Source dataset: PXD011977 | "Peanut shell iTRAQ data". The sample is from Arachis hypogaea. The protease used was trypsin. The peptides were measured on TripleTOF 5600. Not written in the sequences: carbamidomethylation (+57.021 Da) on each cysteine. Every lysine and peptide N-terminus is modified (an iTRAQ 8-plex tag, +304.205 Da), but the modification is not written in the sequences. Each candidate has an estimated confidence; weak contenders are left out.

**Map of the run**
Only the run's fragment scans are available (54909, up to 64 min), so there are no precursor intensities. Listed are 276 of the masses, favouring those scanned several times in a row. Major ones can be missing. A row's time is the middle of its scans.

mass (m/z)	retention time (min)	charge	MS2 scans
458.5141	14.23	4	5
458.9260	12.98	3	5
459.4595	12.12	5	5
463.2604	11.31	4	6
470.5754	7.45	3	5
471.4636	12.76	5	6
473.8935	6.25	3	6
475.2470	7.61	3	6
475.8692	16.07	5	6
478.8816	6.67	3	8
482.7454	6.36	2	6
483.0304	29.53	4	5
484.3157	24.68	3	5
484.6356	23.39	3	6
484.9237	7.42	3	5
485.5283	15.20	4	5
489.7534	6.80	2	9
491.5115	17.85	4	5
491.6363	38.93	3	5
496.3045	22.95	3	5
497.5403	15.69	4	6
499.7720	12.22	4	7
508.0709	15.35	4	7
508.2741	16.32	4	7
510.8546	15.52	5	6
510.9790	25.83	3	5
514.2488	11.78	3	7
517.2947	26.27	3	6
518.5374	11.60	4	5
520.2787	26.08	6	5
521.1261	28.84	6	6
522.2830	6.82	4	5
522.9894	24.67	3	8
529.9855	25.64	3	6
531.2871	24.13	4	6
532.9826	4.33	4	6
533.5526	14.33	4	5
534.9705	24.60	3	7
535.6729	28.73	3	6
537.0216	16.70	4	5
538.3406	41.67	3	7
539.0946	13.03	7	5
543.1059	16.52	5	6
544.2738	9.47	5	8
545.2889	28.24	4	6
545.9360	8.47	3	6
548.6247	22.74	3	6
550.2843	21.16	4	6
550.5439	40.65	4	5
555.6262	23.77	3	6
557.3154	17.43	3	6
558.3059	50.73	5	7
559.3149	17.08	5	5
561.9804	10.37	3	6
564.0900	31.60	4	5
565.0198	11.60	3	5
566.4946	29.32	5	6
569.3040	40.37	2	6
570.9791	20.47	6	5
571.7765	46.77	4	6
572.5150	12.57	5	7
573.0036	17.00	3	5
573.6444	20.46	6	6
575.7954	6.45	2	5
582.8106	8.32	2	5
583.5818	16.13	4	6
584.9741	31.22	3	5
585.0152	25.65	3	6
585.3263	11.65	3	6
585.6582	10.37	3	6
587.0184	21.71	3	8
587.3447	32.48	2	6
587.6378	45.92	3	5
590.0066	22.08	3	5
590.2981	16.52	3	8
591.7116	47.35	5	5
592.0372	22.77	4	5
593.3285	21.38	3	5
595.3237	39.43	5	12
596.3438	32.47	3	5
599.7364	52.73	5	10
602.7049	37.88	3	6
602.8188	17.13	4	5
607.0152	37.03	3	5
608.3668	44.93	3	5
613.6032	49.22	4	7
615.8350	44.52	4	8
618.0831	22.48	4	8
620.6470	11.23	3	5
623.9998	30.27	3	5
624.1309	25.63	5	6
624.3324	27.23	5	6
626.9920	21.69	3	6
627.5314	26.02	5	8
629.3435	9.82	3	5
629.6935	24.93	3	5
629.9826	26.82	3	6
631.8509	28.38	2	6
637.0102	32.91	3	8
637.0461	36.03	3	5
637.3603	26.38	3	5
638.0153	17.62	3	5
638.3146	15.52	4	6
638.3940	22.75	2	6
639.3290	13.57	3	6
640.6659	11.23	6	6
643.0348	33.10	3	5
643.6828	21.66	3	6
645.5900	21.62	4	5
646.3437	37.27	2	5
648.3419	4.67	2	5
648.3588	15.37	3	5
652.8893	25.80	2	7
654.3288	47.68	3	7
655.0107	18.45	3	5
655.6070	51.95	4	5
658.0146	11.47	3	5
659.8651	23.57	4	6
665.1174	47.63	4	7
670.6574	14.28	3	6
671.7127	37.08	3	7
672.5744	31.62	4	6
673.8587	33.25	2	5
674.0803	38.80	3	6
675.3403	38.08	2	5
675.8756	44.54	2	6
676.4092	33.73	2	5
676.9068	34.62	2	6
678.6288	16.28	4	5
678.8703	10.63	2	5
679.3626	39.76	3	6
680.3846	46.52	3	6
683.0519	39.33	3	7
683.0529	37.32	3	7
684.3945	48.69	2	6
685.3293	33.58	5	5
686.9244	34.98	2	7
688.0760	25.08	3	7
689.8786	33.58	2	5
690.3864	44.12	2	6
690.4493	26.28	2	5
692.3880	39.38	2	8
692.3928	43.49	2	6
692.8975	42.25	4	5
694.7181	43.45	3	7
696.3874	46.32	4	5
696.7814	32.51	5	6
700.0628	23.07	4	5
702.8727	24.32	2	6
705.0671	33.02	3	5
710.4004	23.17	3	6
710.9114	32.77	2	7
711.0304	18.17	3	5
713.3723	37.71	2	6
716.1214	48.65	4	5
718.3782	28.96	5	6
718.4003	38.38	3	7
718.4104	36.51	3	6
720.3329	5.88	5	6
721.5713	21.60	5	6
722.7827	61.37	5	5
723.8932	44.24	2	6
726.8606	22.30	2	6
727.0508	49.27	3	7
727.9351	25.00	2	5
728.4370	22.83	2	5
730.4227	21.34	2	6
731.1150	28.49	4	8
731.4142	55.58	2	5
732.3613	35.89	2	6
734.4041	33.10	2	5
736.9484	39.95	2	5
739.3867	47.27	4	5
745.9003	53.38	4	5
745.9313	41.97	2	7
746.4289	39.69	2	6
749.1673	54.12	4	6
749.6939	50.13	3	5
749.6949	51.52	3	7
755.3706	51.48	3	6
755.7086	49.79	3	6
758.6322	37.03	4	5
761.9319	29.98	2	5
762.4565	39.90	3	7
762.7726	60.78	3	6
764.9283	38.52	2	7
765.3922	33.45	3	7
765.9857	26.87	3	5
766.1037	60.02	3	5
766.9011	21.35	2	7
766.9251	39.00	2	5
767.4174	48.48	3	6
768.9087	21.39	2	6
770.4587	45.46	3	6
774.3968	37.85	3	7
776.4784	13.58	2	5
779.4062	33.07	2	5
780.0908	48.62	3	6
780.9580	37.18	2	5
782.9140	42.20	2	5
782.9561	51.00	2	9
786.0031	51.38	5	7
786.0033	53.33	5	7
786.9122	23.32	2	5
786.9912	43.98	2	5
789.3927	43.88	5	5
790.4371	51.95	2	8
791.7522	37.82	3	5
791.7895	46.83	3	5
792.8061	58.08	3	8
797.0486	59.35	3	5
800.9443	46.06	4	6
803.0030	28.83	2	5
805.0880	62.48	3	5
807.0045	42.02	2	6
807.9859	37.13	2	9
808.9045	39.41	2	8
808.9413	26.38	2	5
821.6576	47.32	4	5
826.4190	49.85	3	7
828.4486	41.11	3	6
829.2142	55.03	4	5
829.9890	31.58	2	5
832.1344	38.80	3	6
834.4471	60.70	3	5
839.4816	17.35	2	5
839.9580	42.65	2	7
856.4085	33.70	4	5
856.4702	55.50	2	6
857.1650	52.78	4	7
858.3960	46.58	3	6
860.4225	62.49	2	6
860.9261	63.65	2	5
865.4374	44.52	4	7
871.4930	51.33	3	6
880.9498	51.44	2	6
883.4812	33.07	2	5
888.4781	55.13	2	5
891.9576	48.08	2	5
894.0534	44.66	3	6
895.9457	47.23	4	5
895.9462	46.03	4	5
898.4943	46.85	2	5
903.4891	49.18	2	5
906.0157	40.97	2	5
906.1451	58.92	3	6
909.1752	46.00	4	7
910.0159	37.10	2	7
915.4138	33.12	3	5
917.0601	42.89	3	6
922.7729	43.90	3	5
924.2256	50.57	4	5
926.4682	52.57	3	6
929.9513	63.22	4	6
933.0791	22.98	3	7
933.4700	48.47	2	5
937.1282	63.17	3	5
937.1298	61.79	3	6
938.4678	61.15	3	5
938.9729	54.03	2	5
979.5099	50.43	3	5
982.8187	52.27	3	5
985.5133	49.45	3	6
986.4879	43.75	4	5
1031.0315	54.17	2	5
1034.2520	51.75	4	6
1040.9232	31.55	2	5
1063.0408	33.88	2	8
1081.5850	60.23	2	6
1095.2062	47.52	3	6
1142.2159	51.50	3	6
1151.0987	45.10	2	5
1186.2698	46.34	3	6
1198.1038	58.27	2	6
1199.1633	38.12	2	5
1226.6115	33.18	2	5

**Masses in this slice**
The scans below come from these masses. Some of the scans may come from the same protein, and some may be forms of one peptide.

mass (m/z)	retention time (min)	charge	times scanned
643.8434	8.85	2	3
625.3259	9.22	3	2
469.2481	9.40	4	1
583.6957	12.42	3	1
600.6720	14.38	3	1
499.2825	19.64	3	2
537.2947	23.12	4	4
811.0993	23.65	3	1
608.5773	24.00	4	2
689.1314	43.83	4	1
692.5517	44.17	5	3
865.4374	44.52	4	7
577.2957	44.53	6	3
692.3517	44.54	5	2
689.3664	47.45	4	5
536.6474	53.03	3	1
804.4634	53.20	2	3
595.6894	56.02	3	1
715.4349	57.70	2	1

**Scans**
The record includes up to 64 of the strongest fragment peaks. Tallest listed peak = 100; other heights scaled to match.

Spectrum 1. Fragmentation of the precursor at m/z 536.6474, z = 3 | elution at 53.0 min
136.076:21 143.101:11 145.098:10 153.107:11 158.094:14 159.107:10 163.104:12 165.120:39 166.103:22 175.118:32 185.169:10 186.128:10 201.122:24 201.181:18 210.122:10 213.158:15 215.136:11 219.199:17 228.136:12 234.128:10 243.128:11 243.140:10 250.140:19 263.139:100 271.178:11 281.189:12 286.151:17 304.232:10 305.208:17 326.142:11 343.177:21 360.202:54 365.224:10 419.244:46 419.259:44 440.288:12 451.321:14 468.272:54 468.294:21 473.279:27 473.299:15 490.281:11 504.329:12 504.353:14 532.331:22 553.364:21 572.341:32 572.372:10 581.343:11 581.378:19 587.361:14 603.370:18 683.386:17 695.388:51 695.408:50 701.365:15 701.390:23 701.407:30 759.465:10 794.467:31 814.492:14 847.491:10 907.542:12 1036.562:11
Peptide: YLNVLEVLGGAR (almost certain)
Protein: CBM20 domain-containing protein (Ahy_B09g099418, A0A444XTP1)
Peaks accounted for:
- immonium Y, 136.076
- y1-NH3, 158.094
- y1, 175.118
- y3-NH3, 286.151
- tag ion, 305.208
- y4-NH3, 343.177
- y4, 360.202
- a1, 440.288
- b1, 468.272
- y5, 473.279
- a2, 553.364
- y6, 572.341
- y7-H2O, 683.386
- b3, 695.408
- y7, 701.390
- b4, 794.467
- y8, 814.492
- b5, 907.542

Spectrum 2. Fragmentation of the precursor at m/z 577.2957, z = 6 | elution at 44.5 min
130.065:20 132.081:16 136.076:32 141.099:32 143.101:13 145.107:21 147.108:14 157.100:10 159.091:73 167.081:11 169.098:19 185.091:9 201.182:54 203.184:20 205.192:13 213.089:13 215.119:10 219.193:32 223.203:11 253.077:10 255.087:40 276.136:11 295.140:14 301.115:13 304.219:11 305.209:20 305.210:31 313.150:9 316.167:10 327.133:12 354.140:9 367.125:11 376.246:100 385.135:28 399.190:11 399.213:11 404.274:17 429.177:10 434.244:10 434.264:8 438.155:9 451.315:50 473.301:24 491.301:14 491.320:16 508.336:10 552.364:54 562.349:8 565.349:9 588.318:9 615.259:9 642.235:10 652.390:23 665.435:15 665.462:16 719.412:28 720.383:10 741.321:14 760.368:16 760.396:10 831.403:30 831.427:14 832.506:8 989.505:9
Peptide: APN(+0.98)GDAWVEAN(+0.98)GQQYSPSQIGAFVLTK (about even) or APN(+0.98)GDAWVEANGQQYSPSQIGAFVLTK picked at isotope +1 (less likely)
The 1 Da shift has two readings: isotope or deamidation.
Protein: Heat shock 70 kDa protein, mitochondrial (Ahy_A10g050887, A0A445BAR6), if the peptide is right
Fragments explained for the first candidate:
- immonium Y, 136.076
- immonium W, 159.091
- int PSQ-H2O, 295.140
- tag ion, 305.210
- int PSQ, 313.150
- b1, 376.246
- int PN(+0.98)GD, 385.135
- y1, 451.315
- b2, 473.301
- y2, 552.364
- b3, 588.318
- y3, 665.462
- b5, 760.368
- b6, 831.403

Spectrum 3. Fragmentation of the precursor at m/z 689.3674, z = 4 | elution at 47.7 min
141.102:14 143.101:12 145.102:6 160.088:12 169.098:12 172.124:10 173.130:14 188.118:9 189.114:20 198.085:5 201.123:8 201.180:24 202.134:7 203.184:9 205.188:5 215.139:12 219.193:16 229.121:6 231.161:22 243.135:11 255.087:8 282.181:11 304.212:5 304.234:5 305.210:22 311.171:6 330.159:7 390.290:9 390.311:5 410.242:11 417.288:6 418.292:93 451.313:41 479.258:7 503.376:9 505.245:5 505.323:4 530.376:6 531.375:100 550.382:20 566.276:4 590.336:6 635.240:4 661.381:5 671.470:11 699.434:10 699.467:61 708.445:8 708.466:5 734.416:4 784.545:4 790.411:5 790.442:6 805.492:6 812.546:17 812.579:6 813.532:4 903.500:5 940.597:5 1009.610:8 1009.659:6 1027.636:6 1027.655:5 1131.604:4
Peptide: unknown

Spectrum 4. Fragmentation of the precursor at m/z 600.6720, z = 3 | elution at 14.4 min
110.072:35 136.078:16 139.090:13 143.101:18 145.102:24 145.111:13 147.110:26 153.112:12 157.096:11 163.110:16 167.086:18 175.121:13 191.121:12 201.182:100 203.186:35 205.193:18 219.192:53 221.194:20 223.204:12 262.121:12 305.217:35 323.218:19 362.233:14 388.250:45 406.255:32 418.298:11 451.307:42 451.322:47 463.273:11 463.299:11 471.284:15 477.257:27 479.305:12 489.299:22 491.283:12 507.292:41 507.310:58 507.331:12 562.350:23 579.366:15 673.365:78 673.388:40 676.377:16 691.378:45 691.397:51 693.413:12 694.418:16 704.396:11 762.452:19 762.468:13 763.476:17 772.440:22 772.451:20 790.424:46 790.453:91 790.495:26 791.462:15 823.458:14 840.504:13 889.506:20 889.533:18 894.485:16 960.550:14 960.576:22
Peptide: TTPSVVAFNQK (highly likely)
Protein: Heat shock 70 kDa protein, mitochondrial (Ahy_A10g050887, A0A445BAR6)
Peaks accounted for:
- tag ion, 305.217
- b1, 406.255
- y1, 451.322
- a2, 479.305
- b2-H2O, 489.299
- b2, 507.310
- y2-NH3, 562.350
- y2, 579.366
- b4-H2O, 673.388
- b4, 691.397
- y3, 693.413
- a5, 762.468
- b5-H2O, 772.451
- b5, 790.453
- b5 isotope, 791.462
- y4-NH3, 823.458
- y4, 840.504
- b6, 889.533
- y5-NH3, 894.485
- b7, 960.576

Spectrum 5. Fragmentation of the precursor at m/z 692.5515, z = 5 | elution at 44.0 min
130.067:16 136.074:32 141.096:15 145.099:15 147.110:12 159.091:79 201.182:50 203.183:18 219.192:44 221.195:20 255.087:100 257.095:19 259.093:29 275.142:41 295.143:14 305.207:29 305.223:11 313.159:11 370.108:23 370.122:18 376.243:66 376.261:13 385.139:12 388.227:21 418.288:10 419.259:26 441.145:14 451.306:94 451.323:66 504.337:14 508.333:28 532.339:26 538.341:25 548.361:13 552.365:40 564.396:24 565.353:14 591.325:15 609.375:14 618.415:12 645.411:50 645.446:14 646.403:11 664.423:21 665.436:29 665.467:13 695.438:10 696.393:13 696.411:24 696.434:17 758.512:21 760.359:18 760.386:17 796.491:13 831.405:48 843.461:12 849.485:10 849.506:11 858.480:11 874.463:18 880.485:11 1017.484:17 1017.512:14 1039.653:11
Peptide: APN(+0.98)GDAWVEAN(+0.98)GQQYSPSQIGAFVLTK (about even) or APN(+0.98)GDAWVEANGQQYSPSQ(+0.98)IGAFVLTK (less likely) or APN(+0.98)GDAWVEANGQQYSPSQIGAFVLTK picked at isotope +1 (less likely)
Protein: Heat shock 70 kDa protein, mitochondrial (Ahy_A10g050887, A0A445BAR6), if the peptide is right
Fragments explained for the first candidate:
- immonium Y, 136.074
- immonium W, 159.091
- b1, 376.243
- y1, 451.323
- y2, 552.365
- b5, 760.386
- b6, 831.405
- y13-NH3 2+, 849.485
- b7, 1017.484
- y7, 1039.653

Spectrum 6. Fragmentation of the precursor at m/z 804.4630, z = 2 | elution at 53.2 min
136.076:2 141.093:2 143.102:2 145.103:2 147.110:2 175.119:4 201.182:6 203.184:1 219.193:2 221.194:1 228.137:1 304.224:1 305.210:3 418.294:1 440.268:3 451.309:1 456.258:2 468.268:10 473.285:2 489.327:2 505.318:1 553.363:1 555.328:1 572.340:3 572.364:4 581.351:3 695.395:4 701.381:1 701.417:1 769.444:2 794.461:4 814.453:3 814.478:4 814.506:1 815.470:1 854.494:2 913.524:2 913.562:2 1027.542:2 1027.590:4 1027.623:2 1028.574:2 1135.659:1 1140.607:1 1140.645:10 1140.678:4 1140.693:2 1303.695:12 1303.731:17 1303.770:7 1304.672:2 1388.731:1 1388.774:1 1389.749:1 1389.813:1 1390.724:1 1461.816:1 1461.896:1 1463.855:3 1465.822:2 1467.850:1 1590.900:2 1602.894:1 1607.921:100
The same neutral mass as scan 1, at another charge and at about the same time. The peaks in common include that scan's b1, b3, b4, y1, y5, y6, y7 and y8.
Peptide: YLNVLEVLGGAR (almost certain)
Protein: CBM20 domain-containing protein (Ahy_B09g099418, A0A444XTP1)
Peaks accounted for:
- immonium Y, 136.076
- y1, 175.119
- tag ion, 305.210
- y5-NH3, 456.258
- b1, 468.268
- y5, 473.285
- a2, 553.363
- y6-NH3, 555.328
- y6, 572.340
- b2, 581.351
- b3, 695.395
- y7, 701.381
- b4, 794.461
- y8, 814.478
- y9, 913.562
- y10, 1027.590
- b7, 1135.659
- y11, 1140.678
- precursor, 1607.921

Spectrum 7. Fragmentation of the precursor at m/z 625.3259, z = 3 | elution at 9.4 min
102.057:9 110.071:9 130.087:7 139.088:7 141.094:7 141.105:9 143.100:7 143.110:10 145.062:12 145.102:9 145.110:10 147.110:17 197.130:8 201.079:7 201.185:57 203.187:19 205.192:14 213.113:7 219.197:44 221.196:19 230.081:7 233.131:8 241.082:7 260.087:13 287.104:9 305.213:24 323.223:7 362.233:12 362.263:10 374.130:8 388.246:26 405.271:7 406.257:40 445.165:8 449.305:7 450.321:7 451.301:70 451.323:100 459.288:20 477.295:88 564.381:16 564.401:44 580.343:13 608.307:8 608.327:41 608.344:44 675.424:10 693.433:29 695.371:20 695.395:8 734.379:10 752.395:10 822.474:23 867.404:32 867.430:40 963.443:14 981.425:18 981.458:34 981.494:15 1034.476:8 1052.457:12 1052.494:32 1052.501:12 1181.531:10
Peptide: TAMSGDNAEEIK (almost certain)
Protein: Heat shock 70 kDa protein, mitochondrial (Ahy_A10g050887, A0A445BAR6)
Peaks accounted for:
- int SGD, 260.087
- tag ion, 305.213
- int SGDN, 374.130
- b1, 406.257
- a2, 449.305
- y1, 451.323
- b2-H2O, 459.288
- b2, 477.295
- y2, 564.401
- a3, 580.343
- b3, 608.344
- y3-H2O, 675.424
- y3, 693.433
- b4, 695.371
- b5-H2O, 734.379
- b5, 752.395
- y4, 822.474
- b6, 867.430
- b7-H2O, 963.443
- b7, 981.458
- b8-H2O, 1034.476
- b8, 1052.501
- b9, 1181.531

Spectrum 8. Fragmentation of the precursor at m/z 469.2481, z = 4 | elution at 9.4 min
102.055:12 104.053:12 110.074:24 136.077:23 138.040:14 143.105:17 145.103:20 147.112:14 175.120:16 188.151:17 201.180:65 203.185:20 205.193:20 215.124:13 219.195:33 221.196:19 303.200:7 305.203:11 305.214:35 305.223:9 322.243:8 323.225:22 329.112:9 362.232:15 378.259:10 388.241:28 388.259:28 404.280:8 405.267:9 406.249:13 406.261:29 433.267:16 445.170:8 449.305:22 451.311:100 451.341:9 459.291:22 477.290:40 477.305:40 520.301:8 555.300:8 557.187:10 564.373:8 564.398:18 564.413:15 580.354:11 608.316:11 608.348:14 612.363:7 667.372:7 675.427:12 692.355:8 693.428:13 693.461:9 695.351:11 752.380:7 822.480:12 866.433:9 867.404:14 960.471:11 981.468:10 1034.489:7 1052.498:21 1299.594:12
The same neutral mass as scan 7, in a different charge state and at about the same time. The peaks in common include that scan's b2, b3, b5, b7, b8, y1, y2 and y4.
Peptide: TAMSGDNAEEIK (almost certain)
Protein: Heat shock 70 kDa protein, mitochondrial (Ahy_A10g050887, A0A445BAR6)
Peaks accounted for:
- immonium E, 102.055
- immonium M, 104.053
- tag ion, 305.214
- a1, 378.259
- b1, 406.261
- a2, 449.305
- y1, 451.311
- b2-H2O, 459.291
- b2, 477.305
- y2, 564.398
- a3, 580.354
- b3, 608.348
- y3-H2O, 675.427
- b5, 752.380
- y4, 822.480
- b6, 867.404
- b7, 981.468
- b8-H2O, 1034.489
- b8, 1052.498

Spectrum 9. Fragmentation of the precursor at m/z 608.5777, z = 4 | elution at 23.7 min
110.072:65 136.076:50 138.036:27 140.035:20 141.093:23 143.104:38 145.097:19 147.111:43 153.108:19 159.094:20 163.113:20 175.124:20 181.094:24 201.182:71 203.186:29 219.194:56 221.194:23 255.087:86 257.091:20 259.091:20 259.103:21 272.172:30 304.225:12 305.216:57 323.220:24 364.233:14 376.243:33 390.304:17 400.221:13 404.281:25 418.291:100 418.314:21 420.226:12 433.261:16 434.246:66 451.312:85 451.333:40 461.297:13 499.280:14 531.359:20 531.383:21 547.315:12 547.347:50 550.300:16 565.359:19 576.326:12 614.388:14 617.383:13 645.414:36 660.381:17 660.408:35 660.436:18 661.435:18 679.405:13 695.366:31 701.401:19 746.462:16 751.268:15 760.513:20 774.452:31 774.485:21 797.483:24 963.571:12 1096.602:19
Peptide: IINEPTAAALSYGM(+15.99)NNK (highly likely)
Protein: Heat shock 70 kDa protein, mitochondrial (Ahy_A10g050887, A0A445BAR6)
Peaks accounted for:
- immonium Y, 136.076
- a1, 390.304
- b1, 418.291
- y1, 451.312
- b2, 531.383
- y2-H2O, 547.347
- y2, 565.359
- b3, 645.414
- y3, 679.405
- a4, 746.462
- b4, 774.452
- b8-H2O, 1096.602

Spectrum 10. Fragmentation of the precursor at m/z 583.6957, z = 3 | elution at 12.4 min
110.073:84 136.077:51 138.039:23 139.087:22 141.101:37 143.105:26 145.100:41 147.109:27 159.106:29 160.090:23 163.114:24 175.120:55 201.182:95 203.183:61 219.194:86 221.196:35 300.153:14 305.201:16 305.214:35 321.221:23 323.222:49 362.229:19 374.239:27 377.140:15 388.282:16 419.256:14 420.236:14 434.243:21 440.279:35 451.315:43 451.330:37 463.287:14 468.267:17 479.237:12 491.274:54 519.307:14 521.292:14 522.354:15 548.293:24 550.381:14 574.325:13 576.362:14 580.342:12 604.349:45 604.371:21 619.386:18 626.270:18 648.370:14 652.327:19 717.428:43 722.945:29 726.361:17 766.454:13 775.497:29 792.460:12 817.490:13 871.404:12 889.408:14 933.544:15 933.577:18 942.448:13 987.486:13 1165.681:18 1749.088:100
Peptide: GELLVGTPAKR (highly likely)
Protein: Heat shock 70 kDa protein, mitochondrial (Ahy_A10g050887, A0A445BAR6)
Peaks accounted for:
- y1, 175.120
- tag ion, 305.214
- b1, 362.229
- a2, 463.287
- b2, 491.274
- a3, 576.362
- b3, 604.371
- y4, 775.497
- y6, 933.577
- precursor, 1749.088

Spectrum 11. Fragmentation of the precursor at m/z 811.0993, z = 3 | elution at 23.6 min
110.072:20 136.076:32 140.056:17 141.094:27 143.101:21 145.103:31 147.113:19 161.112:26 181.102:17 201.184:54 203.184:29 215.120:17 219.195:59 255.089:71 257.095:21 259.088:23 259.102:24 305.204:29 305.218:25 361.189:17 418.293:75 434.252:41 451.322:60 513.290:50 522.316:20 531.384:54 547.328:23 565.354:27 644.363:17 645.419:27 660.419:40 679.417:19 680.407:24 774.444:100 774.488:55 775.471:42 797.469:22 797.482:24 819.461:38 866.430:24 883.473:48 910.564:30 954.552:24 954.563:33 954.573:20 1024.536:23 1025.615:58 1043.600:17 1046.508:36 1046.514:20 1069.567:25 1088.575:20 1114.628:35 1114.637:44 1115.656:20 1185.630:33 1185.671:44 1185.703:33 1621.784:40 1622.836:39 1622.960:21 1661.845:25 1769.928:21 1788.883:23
Same neutral mass as scan 9, at another charge and at about the same time. Recurring here: that scan's b1, b2, b3, y1, y2 and y3.
Peptide: IINEPTAAALSYGM(+15.99)NNK (almost certain)
Protein: Heat shock 70 kDa protein, mitochondrial (Ahy_A10g050887, A0A445BAR6)
Peaks accounted for:
- immonium Y, 136.076
- b1, 418.293
- y1, 451.322
- b2, 531.384
- y2, 565.354
- b3, 645.419
- y3, 679.417
- y5-CH4SO, 819.461
- y5-NH3, 866.430
- y5, 883.473
- b6-H2O, 954.552
- b7, 1043.600
- y6, 1046.514
- b8, 1114.637
- b9, 1185.671

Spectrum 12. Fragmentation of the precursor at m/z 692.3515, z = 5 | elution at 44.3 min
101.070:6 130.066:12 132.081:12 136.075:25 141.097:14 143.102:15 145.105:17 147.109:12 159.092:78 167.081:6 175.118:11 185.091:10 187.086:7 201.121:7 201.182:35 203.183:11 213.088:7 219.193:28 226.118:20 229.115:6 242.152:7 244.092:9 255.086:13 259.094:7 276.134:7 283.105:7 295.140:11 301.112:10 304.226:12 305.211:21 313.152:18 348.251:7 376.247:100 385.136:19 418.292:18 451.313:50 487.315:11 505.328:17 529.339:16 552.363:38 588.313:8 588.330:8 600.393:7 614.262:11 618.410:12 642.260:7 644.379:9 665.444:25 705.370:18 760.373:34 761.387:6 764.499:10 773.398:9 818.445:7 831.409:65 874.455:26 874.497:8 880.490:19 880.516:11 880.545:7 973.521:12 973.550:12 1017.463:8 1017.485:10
Peptide: APN(+0.98)GDAWVEANGQQYSPSQIGAFVLTK (highly likely)
Protein: Heat shock 70 kDa protein, mitochondrial (Ahy_A10g050887, A0A445BAR6)
Peaks accounted for:
- immonium Q, 101.070
- immonium Y, 136.075
- immonium W, 159.092
- int SP-H2O, 167.081
- int SP, 185.091
- int VE-CO, 201.121
- int PN(+0.98), 213.088
- int VE, 229.115
- int GDA, 244.092
- int GAF, 276.134
- tag ion, 305.211
- a1, 348.251
- b1, 376.247
- y1, 451.313
- y2, 552.363
- b3, 588.330
- y3, 665.444
- b5, 760.373
- b6, 831.409
- b7, 1017.485

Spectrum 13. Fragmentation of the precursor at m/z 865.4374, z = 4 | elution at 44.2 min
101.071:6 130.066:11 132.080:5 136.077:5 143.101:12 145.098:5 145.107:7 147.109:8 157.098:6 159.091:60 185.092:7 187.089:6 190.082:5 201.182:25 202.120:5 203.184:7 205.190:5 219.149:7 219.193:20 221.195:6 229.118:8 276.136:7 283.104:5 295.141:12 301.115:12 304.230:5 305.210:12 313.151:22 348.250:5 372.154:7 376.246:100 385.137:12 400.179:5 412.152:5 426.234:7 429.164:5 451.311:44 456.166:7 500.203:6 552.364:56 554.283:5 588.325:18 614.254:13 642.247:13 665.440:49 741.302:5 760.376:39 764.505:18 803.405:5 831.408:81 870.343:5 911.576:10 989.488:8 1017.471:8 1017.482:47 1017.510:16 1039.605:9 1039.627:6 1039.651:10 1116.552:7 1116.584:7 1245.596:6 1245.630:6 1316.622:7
Compared with scan 12, this peptide measures about 1.00 Da heavier. The peaks in common include scan 12's b1, b3, b5, b6, b7, y1, y2 and y3.
Peptide: APN(+0.98)GDAWVEAN(+0.98)GQQYSPSQIGAFVLTK (more likely than not) or APN(+0.98)GDAWVEANGQQYSPSQIGAFVLTK picked at isotope +1 (less likely) or APN(+0.98)GDAWVEANGQQYSPSQ(+0.98)IGAFVLTK (less likely)
Protein: Heat shock 70 kDa protein, mitochondrial (Ahy_A10g050887, A0A445BAR6)
Fragments explained for the first candidate:
- immonium Q, 101.071
- immonium Y, 136.077
- immonium W, 159.091
- int VE, 229.118
- tag ion, 305.210
- a1, 348.250
- b1, 376.246
- int SPSQ, 400.179
- y1, 451.311
- int PN(+0.98)GDA, 456.166
- y2, 552.364
- b3, 588.325
- int PN(+0.98)GDAW, 642.247
- y3, 665.440
- b5, 760.376
- y4, 764.505
- b6, 831.408
- y5, 911.576
- a7, 989.488
- b7, 1017.482
- y7, 1039.651
- b8, 1116.552
- b9, 1245.596
- b10, 1316.622

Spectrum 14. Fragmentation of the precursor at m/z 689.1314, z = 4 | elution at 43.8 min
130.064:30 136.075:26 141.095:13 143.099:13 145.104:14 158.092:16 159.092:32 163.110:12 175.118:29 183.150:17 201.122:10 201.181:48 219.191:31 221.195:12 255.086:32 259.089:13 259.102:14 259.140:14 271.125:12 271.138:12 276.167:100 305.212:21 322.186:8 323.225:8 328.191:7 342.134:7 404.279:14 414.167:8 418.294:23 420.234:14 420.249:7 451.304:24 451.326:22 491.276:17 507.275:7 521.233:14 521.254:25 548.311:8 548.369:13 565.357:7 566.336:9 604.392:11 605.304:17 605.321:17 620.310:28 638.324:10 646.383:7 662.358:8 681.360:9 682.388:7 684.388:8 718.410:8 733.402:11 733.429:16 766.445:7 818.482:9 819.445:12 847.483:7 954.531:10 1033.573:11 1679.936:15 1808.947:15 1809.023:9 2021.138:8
Peptide: DANISIKDVDEVLLVGGMTR (almost certain)
Protein: Heat shock 70 kDa protein, mitochondrial (Ahy_A10g050887, A0A445BAR6)
Peaks accounted for:
- y1-NH3, 158.092
- y1, 175.118
- y2-NH3, 259.140
- y2, 276.167
- tag ion, 305.212
- b1, 420.234
- b2, 491.276
- y5, 521.254
- b3, 605.321
- y6, 620.310
- b4, 718.410
- y7, 733.402
- b8 2+, 733.429
- b12 2+, 954.531
- b10, 1679.936
- b13, 2021.138

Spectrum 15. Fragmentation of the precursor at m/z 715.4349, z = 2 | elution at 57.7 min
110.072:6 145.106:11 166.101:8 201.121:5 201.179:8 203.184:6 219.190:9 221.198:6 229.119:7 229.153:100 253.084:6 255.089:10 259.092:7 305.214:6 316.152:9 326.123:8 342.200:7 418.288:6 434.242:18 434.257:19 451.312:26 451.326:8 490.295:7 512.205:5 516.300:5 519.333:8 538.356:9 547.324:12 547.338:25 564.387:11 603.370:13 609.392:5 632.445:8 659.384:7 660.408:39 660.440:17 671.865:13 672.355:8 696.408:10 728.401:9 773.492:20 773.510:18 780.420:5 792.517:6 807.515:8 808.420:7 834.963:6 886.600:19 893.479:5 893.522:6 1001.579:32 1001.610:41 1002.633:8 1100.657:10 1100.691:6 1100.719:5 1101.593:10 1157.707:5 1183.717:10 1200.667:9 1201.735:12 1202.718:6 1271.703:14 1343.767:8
Peptide: ELLLLDVTPL (almost certain)
Protein: Heat shock 70 kDa protein, mitochondrial (Ahy_A10g050887, A0A445BAR6)
Peaks accounted for:
- y2, 229.153
- tag ion, 305.214
- int DVT, 316.152
- b1, 434.257
- b2, 547.338
- b4, 773.510
- b5, 886.600
- b6, 1001.610
- b7, 1100.691
- b8-H2O, 1183.717
- b8, 1201.735

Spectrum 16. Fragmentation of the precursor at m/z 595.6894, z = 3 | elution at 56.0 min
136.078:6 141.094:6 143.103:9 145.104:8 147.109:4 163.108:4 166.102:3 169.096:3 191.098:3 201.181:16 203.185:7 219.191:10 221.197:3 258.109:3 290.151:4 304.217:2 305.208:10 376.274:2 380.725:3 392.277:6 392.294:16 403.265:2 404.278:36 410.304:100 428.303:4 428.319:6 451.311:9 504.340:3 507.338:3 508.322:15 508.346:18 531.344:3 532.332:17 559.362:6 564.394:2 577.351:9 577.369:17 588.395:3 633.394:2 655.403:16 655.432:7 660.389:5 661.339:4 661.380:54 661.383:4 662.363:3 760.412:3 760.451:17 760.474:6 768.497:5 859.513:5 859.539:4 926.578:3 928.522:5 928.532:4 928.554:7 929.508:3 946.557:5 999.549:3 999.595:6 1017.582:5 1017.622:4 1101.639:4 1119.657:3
Peptide: VQEVVSAIFGK (almost certain)
Protein: Heat shock 70 kDa protein, mitochondrial (Ahy_A10g050887, A0A445BAR6)
Peaks accounted for:
- b1, 404.278
- y1, 451.311
- a2, 504.340
- y2, 508.346
- b2, 532.332
- a3, 633.394
- y3, 655.403
- b3, 661.383
- b4, 760.451
- y4, 768.497
- b5, 859.513
- y6, 926.578
- b6-H2O, 928.532
- b6-NH3, 929.508
- b6, 946.557
- b7-H2O, 999.595
- b7, 1017.582

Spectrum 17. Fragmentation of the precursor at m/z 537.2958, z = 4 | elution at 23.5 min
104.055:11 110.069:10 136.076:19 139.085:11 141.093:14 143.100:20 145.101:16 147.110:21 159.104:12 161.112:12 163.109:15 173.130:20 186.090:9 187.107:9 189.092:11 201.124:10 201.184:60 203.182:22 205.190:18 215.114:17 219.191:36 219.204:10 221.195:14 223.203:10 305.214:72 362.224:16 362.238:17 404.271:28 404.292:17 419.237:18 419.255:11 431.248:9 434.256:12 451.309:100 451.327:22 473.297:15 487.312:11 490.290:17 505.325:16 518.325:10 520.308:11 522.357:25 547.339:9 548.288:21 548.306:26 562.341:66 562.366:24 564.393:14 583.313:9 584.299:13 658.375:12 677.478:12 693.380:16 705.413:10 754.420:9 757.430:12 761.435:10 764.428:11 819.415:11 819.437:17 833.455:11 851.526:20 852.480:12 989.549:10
Peptide: VTGMASISEDPFRK (almost certain)
Protein: RNase H type-1 domain-containing protein (Ahy_B03g062696, A0A444ZV69)
Peaks accounted for:
- immonium M, 104.055
- b1, 404.271
- y1, 451.327
- b2-H2O, 487.312
- b2, 505.325
- y6 2+, 548.306
- b3, 562.341
- y7-NH3 2+, 583.313
- b4, 693.380
- b5, 764.428
- b6-H2O, 833.455
- y4, 851.526

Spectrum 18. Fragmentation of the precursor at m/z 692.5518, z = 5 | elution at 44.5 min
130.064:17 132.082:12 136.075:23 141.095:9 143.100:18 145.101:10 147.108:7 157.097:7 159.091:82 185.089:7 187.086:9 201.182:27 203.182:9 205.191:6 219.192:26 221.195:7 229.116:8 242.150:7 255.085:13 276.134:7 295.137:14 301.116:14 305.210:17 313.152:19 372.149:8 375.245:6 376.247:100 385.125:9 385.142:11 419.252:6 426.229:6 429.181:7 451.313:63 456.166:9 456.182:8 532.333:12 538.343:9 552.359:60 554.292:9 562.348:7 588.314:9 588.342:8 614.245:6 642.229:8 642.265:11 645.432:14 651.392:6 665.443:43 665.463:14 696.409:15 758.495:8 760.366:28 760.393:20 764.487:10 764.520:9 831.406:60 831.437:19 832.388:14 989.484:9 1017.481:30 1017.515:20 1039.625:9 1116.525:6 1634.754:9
Compared with scan 12, the neutral mass is about 1.00 Da heavier. Shared peaks include scan 12's b1, b5, b6, b7, y1, y2 and y3.
Peptide: APN(+0.98)GDAWVEAN(+0.98)GQQYSPSQIGAFVLTK (more likely than not) or APN(+0.98)GDAWVEANGQQYSPSQIGAFVLTK picked at isotope +1 (less likely)
The 1 Da shift has two readings: isotope or deamidation.
Protein: Heat shock 70 kDa protein, mitochondrial (Ahy_A10g050887, A0A445BAR6), if the peptide is right
Fragments explained for the first candidate:
- immonium Y, 136.075
- int SP-CO, 157.097
- immonium W, 159.091
- int SP, 185.089
- int VE, 229.116
- int QI, 242.150
- tag ion, 305.210
- int AN(+0.98)GQ, 372.149
- b1, 376.247
- int PSQI, 426.229
- y1, 451.313
- int PN(+0.98)GDA, 456.166
- y2, 552.359
- b3, 588.314
- y3, 665.443
- b5, 760.366
- y4, 764.520
- b6, 831.406
- a7, 989.484
- b7, 1017.481
- y7, 1039.625

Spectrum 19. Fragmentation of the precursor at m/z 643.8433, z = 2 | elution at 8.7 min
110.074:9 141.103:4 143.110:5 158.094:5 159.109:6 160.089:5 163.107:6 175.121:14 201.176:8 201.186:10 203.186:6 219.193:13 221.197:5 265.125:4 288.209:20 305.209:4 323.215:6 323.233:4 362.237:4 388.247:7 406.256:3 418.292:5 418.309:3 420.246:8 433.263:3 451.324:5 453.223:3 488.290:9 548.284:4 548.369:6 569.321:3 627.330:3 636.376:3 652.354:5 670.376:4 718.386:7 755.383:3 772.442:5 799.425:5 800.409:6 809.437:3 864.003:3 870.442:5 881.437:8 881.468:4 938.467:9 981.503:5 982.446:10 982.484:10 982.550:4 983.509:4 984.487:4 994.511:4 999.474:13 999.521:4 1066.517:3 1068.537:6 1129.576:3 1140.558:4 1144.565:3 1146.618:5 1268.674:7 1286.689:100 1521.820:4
Peptide: TYTEAEIR (almost certain)
Protein: CBM20 domain-containing protein (Ahy_B09g099418, A0A444XTP1)
Peaks accounted for:
- y1-NH3, 158.094
- y1, 175.121
- y2, 288.209
- b1, 406.256
- y4, 488.290
- b2, 569.321
- b3-H2O, 652.354
- b3, 670.376
- y6, 718.386
- b4, 799.425
- b5, 870.442
- y7, 881.437
- b6-H2O, 981.503
- b6, 999.521

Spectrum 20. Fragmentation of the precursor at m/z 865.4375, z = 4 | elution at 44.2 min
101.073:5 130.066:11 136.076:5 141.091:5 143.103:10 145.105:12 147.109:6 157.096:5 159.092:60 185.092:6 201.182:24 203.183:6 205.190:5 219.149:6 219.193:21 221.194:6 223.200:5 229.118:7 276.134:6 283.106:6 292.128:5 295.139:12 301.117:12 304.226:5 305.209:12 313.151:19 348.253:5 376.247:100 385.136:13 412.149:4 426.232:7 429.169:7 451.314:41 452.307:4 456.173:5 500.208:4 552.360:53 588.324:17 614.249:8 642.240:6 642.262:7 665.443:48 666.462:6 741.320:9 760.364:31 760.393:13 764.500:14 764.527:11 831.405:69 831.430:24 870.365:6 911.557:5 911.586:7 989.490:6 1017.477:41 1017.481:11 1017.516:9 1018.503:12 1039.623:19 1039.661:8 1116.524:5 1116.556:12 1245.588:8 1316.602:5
Compared with scan 12, this peptide measures about 1.00 Da heavier. Shared peaks include that scan's b1, b3, b5, b6, b7, y1, y2 and y3.
Peptide: APN(+0.98)GDAWVEAN(+0.98)GQQYSPSQIGAFVLTK (more likely than not) or APN(+0.98)GDAWVEANGQQYSPSQIGAFVLTK picked at isotope +1 (less likely)
The 1 Da shift has two readings: isotope or deamidation.
Protein: Heat shock 70 kDa protein, mitochondrial (Ahy_A10g050887, A0A445BAR6)
Fragments explained for the first candidate:
- immonium Y, 136.076
- int SP-CO, 157.096
- immonium W, 159.092
- int SP, 185.092
- int VE, 229.118
- int GAF, 276.134
- int QY, 292.128
- tag ion, 305.209
- a1, 348.253
- b1, 376.247
- int PSQI, 426.232
- int N(+0.98)GQQ, 429.169
- y1, 451.314
- y2, 552.360
- b3, 588.324
- y3, 665.443
- b5, 760.364
- y4, 764.527
- b6, 831.405
- y5, 911.586
- a7, 989.490
- b7, 1017.481
- y7, 1039.623
- b8, 1116.556
- b9, 1245.588

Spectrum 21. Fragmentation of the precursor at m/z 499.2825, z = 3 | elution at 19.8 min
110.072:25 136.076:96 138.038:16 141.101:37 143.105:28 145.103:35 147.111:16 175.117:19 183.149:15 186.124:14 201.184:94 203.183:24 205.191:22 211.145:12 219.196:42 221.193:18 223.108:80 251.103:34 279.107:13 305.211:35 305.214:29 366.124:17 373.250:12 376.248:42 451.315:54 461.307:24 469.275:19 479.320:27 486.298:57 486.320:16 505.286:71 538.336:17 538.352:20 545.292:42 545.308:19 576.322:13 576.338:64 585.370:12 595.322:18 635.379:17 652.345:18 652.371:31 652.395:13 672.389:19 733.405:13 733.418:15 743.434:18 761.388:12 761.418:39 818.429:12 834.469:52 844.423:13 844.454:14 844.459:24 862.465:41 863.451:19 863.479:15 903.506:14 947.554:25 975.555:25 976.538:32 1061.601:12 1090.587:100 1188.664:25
Peptide: AEFTASVPLTR (almost certain)
Protein: CBM20 domain-containing protein (Ahy_B09g099418, A0A444XTP1)
Peaks accounted for:
- y1, 175.117
- y3-H2O 2+, 186.124
- tag ion, 305.211
- b1, 376.248
- y4-NH3, 469.275
- y4, 486.298
- b2, 505.286
- y5, 585.370
- b3, 652.345
- y6, 672.389
- y7, 743.434

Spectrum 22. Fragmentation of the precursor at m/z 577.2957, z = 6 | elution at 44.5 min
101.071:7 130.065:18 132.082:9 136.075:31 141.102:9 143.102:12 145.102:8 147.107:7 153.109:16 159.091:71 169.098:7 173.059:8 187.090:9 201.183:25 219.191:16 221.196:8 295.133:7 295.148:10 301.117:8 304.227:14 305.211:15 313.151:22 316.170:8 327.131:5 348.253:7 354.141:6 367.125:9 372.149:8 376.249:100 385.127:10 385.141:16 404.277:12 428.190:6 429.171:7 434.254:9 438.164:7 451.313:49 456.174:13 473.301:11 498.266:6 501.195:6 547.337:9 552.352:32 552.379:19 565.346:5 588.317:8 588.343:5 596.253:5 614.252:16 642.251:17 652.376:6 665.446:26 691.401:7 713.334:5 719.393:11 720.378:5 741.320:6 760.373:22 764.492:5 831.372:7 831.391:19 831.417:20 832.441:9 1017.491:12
Against scan 12, the neutral mass is about 1.01 Da heavier. The peaks in common include scan 12's b1, b5, b6, b7, y1 and y3.
Peptide: APN(+0.98)GDAWVEAN(+0.98)GQQYSPSQIGAFVLTK (about even) or APN(+0.98)GDAWVEANGQQYSPSQIGAFVLTK picked at isotope +1 (less likely)
The 1 Da shift has two readings: isotope or deamidation.
Protein: Heat shock 70 kDa protein, mitochondrial (Ahy_A10g050887, A0A445BAR6), if the peptide is right
Fragments explained for the first candidate:
- immonium Q, 101.071
- immonium Y, 136.075
- immonium W, 159.091
- tag ion, 305.211
- int PSQ, 313.151
- a1, 348.253
- int AN(+0.98)GQ, 372.149
- b1, 376.249
- int N(+0.98)GQQ, 429.171
- y1, 451.313
- int PN(+0.98)GDA, 456.174
- b2, 473.301
- int PN(+0.98)GDAW, 642.251
- y3, 665.446
- b5, 760.373
- b6, 831.417
- b7, 1017.491

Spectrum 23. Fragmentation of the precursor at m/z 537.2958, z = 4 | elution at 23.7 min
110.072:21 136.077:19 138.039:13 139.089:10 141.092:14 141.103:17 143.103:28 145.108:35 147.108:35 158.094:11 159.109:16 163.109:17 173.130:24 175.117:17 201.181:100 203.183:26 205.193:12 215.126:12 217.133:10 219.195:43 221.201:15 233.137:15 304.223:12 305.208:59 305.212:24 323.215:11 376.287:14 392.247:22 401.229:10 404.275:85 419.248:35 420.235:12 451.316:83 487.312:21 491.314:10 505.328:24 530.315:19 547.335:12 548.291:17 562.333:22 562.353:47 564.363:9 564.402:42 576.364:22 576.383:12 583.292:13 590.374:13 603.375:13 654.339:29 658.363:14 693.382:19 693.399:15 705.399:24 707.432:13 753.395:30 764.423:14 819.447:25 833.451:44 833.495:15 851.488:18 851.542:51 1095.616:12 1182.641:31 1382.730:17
Same precursor as scan 17 and at about the same time. Recurring here: that scan's b1, b2, b3, b5, y1 and y4.
Peptide: VTGMASISEDPFRK (almost certain)
Protein: RNase H type-1 domain-containing protein (Ahy_B03g062696, A0A444ZV69)
Peaks accounted for:
- tag ion, 305.212
- a1, 376.287
- int PFR, 401.229
- b1, 404.275
- y1, 451.316
- b2-H2O, 487.312
- b2, 505.328
- b3, 562.353
- b4, 693.399
- b5, 764.423
- b6-H2O, 833.451
- y4, 851.542
- y6, 1095.616
- y7, 1182.641

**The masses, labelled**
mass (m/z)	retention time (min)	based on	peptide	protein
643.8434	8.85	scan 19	TYTEAEIR	CBM20 domain-containing protein (A0A444XTP1)
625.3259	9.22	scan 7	TAMSGDNAEEIK	Heat shock 70 kDa protein, mitochondrial (A0A445BAR6)
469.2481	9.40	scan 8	TAMSGDNAEEIK	Heat shock 70 kDa protein, mitochondrial (A0A445BAR6)
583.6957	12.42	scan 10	GELLVGTPAKR	Heat shock 70 kDa protein, mitochondrial (A0A445BAR6)
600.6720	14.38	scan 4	TTPSVVAFNQK	Heat shock 70 kDa protein, mitochondrial (A0A445BAR6)
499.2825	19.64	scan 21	AEFTASVPLTR	CBM20 domain-containing protein (A0A444XTP1)
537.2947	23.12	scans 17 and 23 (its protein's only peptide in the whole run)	VTGMASISEDPFRK	RNase H type-1 domain-containing protein (A0A444ZV69) (rests on one peptide)
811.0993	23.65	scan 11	IINEPTAAALSYGM(+15.99)NNK	Heat shock 70 kDa protein, mitochondrial (A0A445BAR6)
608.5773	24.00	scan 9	IINEPTAAALSYGM(+15.99)NNK	Heat shock 70 kDa protein, mitochondrial (A0A445BAR6)
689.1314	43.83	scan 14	DANISIKDVDEVLLVGGMTR	Heat shock 70 kDa protein, mitochondrial (A0A445BAR6)
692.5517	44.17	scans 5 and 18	APN(+0.98)GDAWVEAN(+0.98)GQQYSPSQIGAFVLTK (uncertain)	Heat shock 70 kDa protein, mitochondrial (A0A445BAR6), if the peptide is right
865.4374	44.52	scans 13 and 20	APN(+0.98)GDAWVEAN(+0.98)GQQYSPSQIGAFVLTK (uncertain)	Heat shock 70 kDa protein, mitochondrial (A0A445BAR6)
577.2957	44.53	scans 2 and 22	APN(+0.98)GDAWVEAN(+0.98)GQQYSPSQIGAFVLTK (uncertain)	Heat shock 70 kDa protein, mitochondrial (A0A445BAR6), if the peptide is right
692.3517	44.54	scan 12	APN(+0.98)GDAWVEANGQQYSPSQIGAFVLTK	Heat shock 70 kDa protein, mitochondrial (A0A445BAR6)
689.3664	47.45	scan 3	unknown	-
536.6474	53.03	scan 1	YLNVLEVLGGAR	CBM20 domain-containing protein (A0A444XTP1)
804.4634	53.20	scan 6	YLNVLEVLGGAR	CBM20 domain-containing protein (A0A444XTP1)
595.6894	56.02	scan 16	VQEVVSAIFGK	Heat shock 70 kDa protein, mitochondrial (A0A445BAR6)
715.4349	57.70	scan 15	ELLLLDVTPL	Heat shock 70 kDa protein, mitochondrial (A0A445BAR6)

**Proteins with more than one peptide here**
- Scans 1, 6, 19 and 21: 3 peptides of CBM20 domain-containing protein (Ahy_B09g099418, A0A444XTP1). These scans cover residues 363-373, 553-564 and 676-683 of its 1222 residues.
- Scans 4, 7, 8, 9, 10, 11, 12, 13, 14, 15, 16 and 20: 8 peptides of Heat shock 70 kDa protein, mitochondrial (Ahy_A10g050887, A0A445BAR6). These scans cover residues 81-102, 142-168, 214-230, 366-385, 389-399, 428-437 and 614-625 of its 1949 residues. Scans 2, 5, 18 and 22 may belong here too.